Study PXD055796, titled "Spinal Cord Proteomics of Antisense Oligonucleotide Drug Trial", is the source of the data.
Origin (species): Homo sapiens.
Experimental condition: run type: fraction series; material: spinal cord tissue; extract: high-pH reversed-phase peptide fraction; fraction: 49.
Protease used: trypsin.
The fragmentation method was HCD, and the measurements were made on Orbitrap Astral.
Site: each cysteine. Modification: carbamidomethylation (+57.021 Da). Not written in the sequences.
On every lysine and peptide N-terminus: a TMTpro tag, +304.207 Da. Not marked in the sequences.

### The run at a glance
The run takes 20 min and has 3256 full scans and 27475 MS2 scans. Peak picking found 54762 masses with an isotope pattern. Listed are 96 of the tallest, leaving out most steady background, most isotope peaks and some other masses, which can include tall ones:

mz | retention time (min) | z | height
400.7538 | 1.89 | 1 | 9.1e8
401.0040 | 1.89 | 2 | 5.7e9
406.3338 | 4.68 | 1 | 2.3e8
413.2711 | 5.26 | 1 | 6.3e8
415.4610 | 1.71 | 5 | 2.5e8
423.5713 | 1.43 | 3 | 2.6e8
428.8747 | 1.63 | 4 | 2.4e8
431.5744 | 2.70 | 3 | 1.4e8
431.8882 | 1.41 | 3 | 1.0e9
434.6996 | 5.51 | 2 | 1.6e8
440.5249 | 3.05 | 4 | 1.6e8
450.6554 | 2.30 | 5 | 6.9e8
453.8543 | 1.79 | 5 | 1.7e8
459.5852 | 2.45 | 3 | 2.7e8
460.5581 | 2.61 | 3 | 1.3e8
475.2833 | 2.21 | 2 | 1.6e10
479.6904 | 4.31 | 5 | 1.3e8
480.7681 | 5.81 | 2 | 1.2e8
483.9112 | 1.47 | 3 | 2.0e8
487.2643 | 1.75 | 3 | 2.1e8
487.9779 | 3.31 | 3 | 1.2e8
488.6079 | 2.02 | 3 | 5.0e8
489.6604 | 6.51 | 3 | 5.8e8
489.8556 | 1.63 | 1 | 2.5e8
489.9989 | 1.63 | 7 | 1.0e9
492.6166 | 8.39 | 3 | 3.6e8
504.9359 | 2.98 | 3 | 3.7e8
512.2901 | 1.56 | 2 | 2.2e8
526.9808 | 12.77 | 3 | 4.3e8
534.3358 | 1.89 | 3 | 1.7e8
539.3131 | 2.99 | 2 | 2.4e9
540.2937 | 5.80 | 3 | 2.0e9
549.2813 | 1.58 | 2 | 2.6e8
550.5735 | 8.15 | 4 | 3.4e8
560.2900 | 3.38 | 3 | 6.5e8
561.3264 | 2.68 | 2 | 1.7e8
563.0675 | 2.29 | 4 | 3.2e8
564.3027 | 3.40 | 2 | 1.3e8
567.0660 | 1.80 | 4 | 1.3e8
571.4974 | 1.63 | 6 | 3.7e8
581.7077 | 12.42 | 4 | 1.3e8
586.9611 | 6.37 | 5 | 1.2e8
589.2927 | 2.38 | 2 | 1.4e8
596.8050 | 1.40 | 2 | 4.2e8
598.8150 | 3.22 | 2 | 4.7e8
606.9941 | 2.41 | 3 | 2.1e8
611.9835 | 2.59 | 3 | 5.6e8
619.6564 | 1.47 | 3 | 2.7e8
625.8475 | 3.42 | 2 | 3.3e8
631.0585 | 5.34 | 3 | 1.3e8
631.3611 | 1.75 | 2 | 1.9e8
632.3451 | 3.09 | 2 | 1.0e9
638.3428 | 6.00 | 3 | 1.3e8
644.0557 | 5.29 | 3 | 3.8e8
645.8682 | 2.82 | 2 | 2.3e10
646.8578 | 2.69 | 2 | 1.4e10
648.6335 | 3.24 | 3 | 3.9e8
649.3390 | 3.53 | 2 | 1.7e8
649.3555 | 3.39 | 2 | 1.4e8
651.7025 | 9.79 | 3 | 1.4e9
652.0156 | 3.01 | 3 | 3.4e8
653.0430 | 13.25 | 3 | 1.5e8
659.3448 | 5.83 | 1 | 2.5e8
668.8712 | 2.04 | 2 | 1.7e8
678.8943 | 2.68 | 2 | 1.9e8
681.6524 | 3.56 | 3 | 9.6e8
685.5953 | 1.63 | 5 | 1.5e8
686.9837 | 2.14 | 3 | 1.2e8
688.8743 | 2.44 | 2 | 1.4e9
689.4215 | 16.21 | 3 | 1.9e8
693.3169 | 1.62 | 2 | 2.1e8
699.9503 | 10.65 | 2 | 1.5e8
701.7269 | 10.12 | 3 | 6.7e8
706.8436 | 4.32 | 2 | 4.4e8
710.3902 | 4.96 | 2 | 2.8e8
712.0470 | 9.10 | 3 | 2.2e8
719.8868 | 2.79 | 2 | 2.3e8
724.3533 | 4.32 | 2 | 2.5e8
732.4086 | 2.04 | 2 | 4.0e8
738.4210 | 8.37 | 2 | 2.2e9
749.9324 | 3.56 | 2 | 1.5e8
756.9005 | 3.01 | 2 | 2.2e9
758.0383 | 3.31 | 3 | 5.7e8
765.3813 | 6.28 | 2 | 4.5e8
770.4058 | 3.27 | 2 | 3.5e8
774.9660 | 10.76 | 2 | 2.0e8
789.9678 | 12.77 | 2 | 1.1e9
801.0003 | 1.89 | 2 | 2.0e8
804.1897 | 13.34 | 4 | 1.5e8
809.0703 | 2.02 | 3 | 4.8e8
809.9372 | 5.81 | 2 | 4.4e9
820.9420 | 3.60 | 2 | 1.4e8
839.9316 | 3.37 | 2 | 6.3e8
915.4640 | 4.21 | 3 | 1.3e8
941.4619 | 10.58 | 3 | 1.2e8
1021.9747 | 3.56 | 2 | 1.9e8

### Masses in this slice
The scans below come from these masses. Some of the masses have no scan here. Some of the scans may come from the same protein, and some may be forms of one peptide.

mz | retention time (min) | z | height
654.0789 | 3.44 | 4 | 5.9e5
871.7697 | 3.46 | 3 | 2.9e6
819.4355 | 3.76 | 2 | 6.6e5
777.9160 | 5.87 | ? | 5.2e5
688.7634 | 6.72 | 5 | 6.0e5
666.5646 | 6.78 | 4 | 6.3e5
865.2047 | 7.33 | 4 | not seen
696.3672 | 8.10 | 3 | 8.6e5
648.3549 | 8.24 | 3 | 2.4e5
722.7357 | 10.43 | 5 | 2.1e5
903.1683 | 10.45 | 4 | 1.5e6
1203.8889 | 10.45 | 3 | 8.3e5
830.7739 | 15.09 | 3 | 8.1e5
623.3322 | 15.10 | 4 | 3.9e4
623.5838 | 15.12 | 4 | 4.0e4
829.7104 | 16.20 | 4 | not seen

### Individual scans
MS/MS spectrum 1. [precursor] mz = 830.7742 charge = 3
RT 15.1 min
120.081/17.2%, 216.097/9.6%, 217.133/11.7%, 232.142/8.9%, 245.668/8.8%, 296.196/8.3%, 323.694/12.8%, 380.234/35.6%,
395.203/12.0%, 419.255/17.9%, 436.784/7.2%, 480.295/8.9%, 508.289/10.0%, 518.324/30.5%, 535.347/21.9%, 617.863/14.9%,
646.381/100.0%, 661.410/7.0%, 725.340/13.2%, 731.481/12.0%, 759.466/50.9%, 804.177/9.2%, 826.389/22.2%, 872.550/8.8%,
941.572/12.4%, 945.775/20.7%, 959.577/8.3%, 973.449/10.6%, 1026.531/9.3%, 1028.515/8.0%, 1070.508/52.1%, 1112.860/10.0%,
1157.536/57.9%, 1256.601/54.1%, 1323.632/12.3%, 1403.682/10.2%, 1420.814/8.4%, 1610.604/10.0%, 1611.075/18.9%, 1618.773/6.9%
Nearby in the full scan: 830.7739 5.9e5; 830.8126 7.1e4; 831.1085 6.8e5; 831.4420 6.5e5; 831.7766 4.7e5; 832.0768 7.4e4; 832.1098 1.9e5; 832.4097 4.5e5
Fragment annotation:
- 120.081: F immonium
- 216.097: internal SQ
- 232.142: y2
- 395.203: y3
- 419.255: b1
- 508.289: y4
- 518.324: b2
- 646.381: b3
- 725.340: y6
- 759.466: b4
- 826.389: y7
- 872.550: b5
- 941.572: b6-H2O
- 959.577: b6
- 973.449: y8
- 1070.508: y9
- 1157.536: y10
- 1256.601: y11
- 1403.682: y12
- 1420.814: b10
- 1618.773: y14
Best candidate: NVQLLSQFVSPFTGCIYGR 0.99
Source protein: Small ribosomal subunit protein bS18m (MRPS18C, Q9Y3D5)

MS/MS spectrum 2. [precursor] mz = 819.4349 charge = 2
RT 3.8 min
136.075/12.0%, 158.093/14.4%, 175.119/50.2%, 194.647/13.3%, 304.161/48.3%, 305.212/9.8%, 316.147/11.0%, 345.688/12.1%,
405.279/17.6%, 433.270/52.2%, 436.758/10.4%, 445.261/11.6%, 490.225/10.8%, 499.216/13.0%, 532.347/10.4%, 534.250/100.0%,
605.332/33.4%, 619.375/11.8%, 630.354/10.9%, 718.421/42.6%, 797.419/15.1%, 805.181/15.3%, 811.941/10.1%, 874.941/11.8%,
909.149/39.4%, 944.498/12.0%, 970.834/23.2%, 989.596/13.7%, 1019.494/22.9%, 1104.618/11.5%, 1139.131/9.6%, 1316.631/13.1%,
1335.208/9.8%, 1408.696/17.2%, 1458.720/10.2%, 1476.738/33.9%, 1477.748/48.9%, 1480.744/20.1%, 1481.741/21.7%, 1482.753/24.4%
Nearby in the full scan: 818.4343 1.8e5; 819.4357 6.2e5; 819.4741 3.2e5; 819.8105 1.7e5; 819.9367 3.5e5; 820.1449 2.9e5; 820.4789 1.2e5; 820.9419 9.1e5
Fragment annotation:
- 158.093: y1-NH3
- 175.119: y1
- 304.161: y2
- 305.212: intact tag
- 316.147: internal TVD
- 405.279: a1
- 433.270: b1
- 532.347: b2
- 534.250: y4
- 619.375: b3
- 989.596: b7
- 1019.494: y9
- 1104.618: b8
Best candidate: QVSGLTVDTEER 0.99
Source protein: Eukaryotic translation initiation factor 4 gamma 3 (EIF4G3, O43432)

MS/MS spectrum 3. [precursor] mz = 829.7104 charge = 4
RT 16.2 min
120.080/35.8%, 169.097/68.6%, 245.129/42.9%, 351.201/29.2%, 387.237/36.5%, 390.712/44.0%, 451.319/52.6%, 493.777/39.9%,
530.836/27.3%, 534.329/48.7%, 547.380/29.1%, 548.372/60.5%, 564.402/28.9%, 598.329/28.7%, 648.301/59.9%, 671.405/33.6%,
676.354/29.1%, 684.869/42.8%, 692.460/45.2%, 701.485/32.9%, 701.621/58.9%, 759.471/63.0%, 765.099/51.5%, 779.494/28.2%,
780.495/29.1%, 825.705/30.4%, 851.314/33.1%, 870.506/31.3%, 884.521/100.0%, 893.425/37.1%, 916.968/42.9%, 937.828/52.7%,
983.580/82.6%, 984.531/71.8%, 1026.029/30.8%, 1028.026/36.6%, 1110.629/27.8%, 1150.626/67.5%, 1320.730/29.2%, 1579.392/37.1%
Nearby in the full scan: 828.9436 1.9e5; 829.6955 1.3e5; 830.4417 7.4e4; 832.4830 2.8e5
Fragment annotation:
- 120.080: F immonium
- 351.201: internal GPVP
- 451.319: y1
- 530.836: y8 2+
- 547.380: y2-NH3
- 564.402: y2
- 692.460: y4
- 779.494: y5
- 780.495: y5 iso1
- 884.521: b5
- 983.580: b6
Best candidate: IVGYFVSGCDPSIMGIGPVPAISGALK with an M+2 precursor 0.90
Source protein: 3-ketoacyl-CoA thiolase, mitochondrial (ACAA2, P42765)

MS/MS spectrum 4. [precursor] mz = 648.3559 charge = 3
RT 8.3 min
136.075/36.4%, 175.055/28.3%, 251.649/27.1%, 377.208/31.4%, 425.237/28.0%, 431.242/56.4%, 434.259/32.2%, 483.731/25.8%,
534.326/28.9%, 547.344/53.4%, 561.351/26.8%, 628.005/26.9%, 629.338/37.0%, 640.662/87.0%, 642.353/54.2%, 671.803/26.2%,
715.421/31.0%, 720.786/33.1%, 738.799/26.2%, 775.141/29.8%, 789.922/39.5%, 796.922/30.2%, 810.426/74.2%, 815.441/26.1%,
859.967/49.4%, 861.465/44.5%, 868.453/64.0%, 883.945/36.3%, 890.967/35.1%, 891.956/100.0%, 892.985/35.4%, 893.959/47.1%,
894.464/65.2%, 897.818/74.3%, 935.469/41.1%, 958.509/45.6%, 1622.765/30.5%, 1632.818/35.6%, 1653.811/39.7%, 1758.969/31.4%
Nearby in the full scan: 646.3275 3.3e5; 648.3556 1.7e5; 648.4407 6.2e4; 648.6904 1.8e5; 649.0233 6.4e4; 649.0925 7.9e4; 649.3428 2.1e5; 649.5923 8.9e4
Fragment annotation: nothing assigned
Best candidate: no reliable match

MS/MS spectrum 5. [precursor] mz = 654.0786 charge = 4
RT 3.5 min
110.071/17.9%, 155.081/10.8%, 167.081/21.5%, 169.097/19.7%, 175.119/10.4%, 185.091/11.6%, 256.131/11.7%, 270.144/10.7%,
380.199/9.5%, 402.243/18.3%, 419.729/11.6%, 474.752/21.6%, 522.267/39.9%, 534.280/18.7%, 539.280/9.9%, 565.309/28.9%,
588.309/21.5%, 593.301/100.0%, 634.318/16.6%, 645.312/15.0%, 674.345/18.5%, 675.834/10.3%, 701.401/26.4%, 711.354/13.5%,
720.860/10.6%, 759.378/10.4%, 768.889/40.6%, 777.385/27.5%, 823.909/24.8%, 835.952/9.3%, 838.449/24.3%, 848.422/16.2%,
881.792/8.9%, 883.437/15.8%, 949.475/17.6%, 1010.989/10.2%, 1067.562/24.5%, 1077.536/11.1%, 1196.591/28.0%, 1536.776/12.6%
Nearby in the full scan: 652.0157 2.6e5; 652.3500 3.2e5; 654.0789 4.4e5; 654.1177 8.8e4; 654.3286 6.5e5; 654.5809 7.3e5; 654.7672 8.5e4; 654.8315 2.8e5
Fragment annotation:
- 110.071: H immonium
- 167.081: internal PS-H2O
- 169.097: internal AP
- 175.119: y1
- 185.091: internal PS
- 256.131: internal APS
- 270.144: internal PAT
- 402.243: y3
- 419.729: y7 2+
- 474.752: y8-H2O 2+
- 522.267: b2
- 534.280: y9 2+
- 565.309: a3
- 588.309: y5
- 593.301: b3
- 634.318: y11 2+
- 674.345: y19 3+
- 675.834: y12-H2O 2+
- 701.401: y6
- 711.354: y13-H2O 2+
- 759.378: b5-H2O
- 768.889: y14 2+
- 777.385: b5
- 823.909: y15-H2O 2+
- 838.449: y7
- 848.422: b6
- 883.437: y16 2+
- 949.475: b7
- 1010.989: y19 2+
- 1067.562: y9
- 1077.536: b8
- 1196.591: y10
- 1536.776: y14
Best candidate: CGAPSATQPATAETQHIADQVR 0.99
Source protein: Cystatin-B (CSTB, P04080)

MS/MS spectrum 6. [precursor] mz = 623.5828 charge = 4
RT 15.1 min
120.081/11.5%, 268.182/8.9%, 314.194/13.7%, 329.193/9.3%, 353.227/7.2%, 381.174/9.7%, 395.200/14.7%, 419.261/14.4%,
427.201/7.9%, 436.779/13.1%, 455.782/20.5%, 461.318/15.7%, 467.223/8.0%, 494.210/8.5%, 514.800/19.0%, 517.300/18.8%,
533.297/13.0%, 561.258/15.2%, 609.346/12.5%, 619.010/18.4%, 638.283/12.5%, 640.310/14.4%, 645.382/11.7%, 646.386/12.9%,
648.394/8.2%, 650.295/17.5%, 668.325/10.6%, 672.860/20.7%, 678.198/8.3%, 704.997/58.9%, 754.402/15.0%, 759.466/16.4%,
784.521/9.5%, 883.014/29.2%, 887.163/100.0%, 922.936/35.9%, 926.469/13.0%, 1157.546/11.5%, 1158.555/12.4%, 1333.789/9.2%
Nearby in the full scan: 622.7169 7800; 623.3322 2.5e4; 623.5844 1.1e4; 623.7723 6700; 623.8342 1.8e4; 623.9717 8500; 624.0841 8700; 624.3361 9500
Fragment annotation:
- 120.081: F immonium
- 395.200: y3
- 419.261: b1
- 646.386: b3
- 668.325: y5
- 759.466: b4
- 1157.546: y10
- 1158.555: y10 iso1
- 1333.789: b9
Best candidate: NVQLLSQFVSPFTGCIYGR with an M+1 precursor 0.80
Source protein: Small ribosomal subunit protein bS18m (MRPS18C, Q9Y3D5), if the peptide is right

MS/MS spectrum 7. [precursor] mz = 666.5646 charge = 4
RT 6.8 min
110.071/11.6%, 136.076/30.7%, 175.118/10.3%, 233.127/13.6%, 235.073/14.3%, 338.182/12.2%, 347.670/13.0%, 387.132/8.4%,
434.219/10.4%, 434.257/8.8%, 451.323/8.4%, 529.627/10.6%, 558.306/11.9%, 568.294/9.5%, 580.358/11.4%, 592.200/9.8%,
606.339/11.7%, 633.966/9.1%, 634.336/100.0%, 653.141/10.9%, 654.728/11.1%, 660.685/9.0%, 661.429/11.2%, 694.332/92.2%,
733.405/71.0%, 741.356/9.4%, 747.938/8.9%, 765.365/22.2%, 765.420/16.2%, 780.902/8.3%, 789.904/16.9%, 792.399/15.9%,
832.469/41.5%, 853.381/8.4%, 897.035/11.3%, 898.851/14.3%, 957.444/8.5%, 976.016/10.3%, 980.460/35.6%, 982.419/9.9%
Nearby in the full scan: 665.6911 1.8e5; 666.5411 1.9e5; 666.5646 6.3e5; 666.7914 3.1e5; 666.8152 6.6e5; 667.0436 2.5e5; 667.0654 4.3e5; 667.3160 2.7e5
Fragment annotation:
- 136.076: Y immonium
- 175.118: y1
- 235.073: internal SM[+15.9949]
- 347.670: y5 2+
- 434.219: y3
- 434.257: b1
- 606.339: a3
- 634.336: b3
- 694.332: y5
- 733.405: b4
- 765.365: y6
- 832.469: b5
- 980.460: y8
Best candidate: EAEVVLCGGTESM[+15.9949]SQAPYCVR 0.90
Source protein: 3-ketoacyl-CoA thiolase, mitochondrial (ACAA2, P42765)

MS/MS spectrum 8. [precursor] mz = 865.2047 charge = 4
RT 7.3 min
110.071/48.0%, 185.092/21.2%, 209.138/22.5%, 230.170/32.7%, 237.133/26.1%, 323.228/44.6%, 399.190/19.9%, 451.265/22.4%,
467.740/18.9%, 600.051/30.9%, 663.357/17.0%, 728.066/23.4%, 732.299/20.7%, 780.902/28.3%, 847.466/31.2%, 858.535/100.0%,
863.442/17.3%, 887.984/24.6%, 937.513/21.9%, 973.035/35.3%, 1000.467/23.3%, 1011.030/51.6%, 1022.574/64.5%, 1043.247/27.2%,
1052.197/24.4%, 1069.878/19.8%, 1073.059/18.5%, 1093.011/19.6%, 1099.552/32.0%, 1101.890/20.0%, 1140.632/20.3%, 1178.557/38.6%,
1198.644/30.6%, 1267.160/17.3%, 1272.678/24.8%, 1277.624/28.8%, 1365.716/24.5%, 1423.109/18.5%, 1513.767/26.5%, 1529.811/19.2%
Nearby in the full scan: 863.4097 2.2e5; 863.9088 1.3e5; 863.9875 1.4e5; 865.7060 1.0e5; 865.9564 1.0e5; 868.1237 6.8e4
Fragment annotation:
- 110.071: H immonium
- 663.357: b4
- 863.442: b6
- 887.984: y14 2+
- 937.513: y15 2+
- 973.035: y16 2+
- 1011.030: b17-NH3 2+
- 1022.574: y17 2+
- 1140.632: y19 2+
- 1178.557: b9
- 1277.624: b10
- 1513.767: b12
Best candidate: EASAAEEADVHVAVVVRPGNAGLTDDEK 0.90
Source protein: Enolase-phosphatase E1 (ENOPH1, Q9UHY7)

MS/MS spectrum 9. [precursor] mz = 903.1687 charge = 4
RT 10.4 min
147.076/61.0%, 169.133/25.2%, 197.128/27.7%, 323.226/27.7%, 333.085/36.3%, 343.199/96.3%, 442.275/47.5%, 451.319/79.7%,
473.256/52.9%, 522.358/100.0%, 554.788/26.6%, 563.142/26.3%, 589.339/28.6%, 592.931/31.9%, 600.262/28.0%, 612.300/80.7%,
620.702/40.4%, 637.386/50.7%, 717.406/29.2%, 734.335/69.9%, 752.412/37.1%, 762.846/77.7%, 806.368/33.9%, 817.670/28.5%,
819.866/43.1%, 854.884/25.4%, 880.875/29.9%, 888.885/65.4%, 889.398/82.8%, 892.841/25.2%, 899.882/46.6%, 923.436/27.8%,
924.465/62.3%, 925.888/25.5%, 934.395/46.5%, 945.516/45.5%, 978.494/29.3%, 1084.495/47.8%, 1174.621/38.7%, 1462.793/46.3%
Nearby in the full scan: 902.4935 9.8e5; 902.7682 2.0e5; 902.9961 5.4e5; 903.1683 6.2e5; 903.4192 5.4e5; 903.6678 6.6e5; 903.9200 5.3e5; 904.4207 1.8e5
Fragment annotation:
- 333.085: internal CGD
- 442.275: b1
- 451.319: y1
- 473.256: b5 2+
- 522.358: y2
- 554.788: b6 2+
- 589.339: b2
- 612.300: b7 2+
- 637.386: y3
- 717.406: b3
- 734.335: b9 2+
- 752.412: y4
- 762.846: b10 2+
- 819.866: b11 2+
- 899.882: b12 2+
- 924.465: y6
- 934.395: b13-H2O 2+
- 945.516: b5
- 1084.495: y7
Best candidate: HFQIDYDEDGNCSLIISDVCGDDDAK 0.99
Source protein: Myosin light chain kinase, smooth muscle (MYLK, Q15746)

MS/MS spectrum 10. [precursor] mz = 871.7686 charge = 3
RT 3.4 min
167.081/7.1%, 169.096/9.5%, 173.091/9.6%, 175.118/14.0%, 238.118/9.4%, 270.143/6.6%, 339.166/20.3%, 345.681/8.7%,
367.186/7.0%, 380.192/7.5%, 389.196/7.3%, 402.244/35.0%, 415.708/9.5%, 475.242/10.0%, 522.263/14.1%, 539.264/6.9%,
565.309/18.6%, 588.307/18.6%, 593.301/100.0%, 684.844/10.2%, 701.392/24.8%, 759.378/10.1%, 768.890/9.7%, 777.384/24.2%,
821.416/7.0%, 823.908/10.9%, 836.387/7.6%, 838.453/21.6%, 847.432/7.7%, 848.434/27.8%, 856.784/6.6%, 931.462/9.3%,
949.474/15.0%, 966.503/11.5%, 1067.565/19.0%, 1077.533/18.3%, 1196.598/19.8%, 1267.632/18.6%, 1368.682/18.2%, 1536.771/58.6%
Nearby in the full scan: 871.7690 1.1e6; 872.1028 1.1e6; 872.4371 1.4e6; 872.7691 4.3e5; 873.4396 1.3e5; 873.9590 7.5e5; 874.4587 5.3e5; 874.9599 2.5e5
The same neutral mass as scan 5, at another charge and at about the same time. Recurring here: scan 5's y3, y5, y6, y7, y9, y10, y14 and y14 2+.
Fragment annotation:
- 169.096: internal AP
- 173.091: internal AT
- 175.118: y1
- 270.143: internal PAT
- 402.244: y3
- 475.242: y8-NH3 2+
- 522.263: b2
- 565.309: a3
- 588.307: y5
- 593.301: b3
- 684.844: y12 2+
- 701.392: y6
- 759.378: b5-H2O
- 768.890: y14 2+
- 777.384: b5
- 821.416: y7-NH3
- 823.908: y15-H2O 2+
- 838.453: y7
- 931.462: b7-H2O
- 949.474: b7
- 966.503: y8
- 1067.565: y9
- 1077.533: b8
- 1196.598: y10
- 1267.632: y11
- 1368.682: y12
- 1536.771: y14
Best candidate: CGAPSATQPATAETQHIADQVR 0.99
Source protein: Cystatin-B (CSTB, P04080)

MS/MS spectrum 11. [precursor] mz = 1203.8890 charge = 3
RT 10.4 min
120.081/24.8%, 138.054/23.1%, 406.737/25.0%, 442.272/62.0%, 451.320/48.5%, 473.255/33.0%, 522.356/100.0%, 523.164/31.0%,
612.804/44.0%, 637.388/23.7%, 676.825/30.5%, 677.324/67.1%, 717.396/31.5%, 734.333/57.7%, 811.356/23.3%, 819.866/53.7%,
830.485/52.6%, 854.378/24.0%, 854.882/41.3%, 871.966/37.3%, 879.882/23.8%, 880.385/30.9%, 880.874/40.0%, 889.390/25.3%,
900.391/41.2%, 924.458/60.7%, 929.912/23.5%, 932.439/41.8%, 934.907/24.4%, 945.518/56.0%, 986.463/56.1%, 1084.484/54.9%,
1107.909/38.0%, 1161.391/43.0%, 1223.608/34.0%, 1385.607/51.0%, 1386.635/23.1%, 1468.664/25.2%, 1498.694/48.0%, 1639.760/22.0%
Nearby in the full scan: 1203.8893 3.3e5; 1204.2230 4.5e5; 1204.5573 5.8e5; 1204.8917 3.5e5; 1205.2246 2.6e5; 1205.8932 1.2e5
Same neutral mass as scan 9, at another charge and at about the same time. Shared peaks include that scan's b5 2+, b9 2+, b11 2+, y1, y2, y3, y6 and y7.
Fragment annotation:
- 120.081: F immonium
- 406.737: b4-H2O 2+
- 442.272: b1
- 451.320: y1
- 473.255: b5 2+
- 522.356: y2
- 523.164: internal DYDE
- 637.388: y3
- 676.825: b8 2+
- 717.396: b3
- 734.333: b9 2+
- 811.356: b11-NH3 2+
- 819.866: b11 2+
- 830.485: b4
- 924.458: y6
- 934.907: b13-NH3 2+
- 945.518: b5
- 986.463: y15 2+
- 1084.484: y7
- 1223.608: b7
- 1385.607: y10
- 1498.694: y11
Best candidate: HFQIDYDEDGNCSLIISDVCGDDDAK 0.99
Source protein: Myosin light chain kinase, smooth muscle (MYLK, Q15746)

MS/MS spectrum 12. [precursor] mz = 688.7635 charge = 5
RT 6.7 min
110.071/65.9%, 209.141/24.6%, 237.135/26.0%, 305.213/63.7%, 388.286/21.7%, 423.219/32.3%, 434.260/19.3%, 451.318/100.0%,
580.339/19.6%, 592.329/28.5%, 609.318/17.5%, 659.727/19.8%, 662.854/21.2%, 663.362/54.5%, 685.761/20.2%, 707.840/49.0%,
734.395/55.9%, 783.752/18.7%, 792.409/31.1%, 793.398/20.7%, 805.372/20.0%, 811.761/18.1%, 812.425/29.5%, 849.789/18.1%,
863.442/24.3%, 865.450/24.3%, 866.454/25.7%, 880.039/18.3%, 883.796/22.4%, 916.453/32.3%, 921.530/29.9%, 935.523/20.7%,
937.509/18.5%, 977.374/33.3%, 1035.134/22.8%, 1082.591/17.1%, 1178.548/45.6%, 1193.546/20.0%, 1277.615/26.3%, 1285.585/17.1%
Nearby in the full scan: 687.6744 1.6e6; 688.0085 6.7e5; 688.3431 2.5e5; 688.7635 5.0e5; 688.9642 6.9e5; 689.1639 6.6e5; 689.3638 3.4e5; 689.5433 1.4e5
Fragment annotation:
- 110.071: H immonium
- 209.141: internal VH-CO
- 237.135: internal VH
- 305.213: intact tag
- 434.260: b1
- 451.318: y1
- 592.329: b3
- 663.362: b4
- 707.840: b11 2+
- 734.395: b5
- 792.409: y4
- 849.789: b23 3+
- 863.442: b6
- 1178.548: b9
- 1277.615: b10
Best candidate: EASAAEEADVHVAVVVRPGNAGLTD[-18.0106]DEK 0.15; alternatively EASAAEEADVHVAVVVRPGNAGLTDD[-18.0106]EK 0.15; alternatively EASAAEEADVHVAVVVRPGNAGLTDDE[-18.0106]K 0.10
Same sequence; the site is what is uncertain.
Source protein: Enolase-phosphatase E1 (ENOPH1, Q9UHY7), if the peptide is right

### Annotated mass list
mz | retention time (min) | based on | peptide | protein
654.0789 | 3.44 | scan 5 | CGAPSATQPATAETQHIADQVR | CSTB
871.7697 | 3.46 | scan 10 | CGAPSATQPATAETQHIADQVR | CSTB
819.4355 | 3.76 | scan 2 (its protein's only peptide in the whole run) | QVSGLTVDTEER | EIF4G3 (rests on one peptide)
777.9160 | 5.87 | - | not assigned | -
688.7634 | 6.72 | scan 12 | EASAAEEADVHVAVVVRPGNAGLTD[-18.0106]DEK (only a guess) | ENOPH1, if the peptide is right
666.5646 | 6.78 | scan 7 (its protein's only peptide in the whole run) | EAEVVLCGGTESM[+15.9949]SQAPYCVR | ACAA2 (rests on one peptide)
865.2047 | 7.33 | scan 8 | EASAAEEADVHVAVVVRPGNAGLTDDEK | ENOPH1
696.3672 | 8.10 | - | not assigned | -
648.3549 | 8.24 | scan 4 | not assigned | -
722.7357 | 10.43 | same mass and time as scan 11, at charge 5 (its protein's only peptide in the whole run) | HFQIDYDEDGNCSLIISDVCGDDDAK | MYLK (rests on one peptide)
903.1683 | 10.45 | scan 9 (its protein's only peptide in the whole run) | HFQIDYDEDGNCSLIISDVCGDDDAK | MYLK (rests on one peptide)
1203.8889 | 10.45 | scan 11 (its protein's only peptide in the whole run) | HFQIDYDEDGNCSLIISDVCGDDDAK | MYLK (rests on one peptide)
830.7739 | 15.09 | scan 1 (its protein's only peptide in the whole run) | NVQLLSQFVSPFTGCIYGR | MRPS18C (rests on one peptide)
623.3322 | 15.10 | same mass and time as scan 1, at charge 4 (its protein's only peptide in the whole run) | NVQLLSQFVSPFTGCIYGR | MRPS18C (rests on one peptide)
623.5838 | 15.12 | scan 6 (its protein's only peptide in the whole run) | NVQLLSQFVSPFTGCIYGR with an M+1 precursor (uncertain) | MRPS18C, if the peptide is right (rests on one peptide)
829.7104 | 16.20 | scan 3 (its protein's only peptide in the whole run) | IVGYFVSGCDPSIMGIGPVPAISGALK with an M+2 precursor | ACAA2 (rests on one peptide)

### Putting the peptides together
- Scans 3 and 7: 2 peptides of 3-ketoacyl-CoA thiolase, mitochondrial (ACAA2, P42765). These scans cover residues 110-130 and 279-305 of its 397 residues.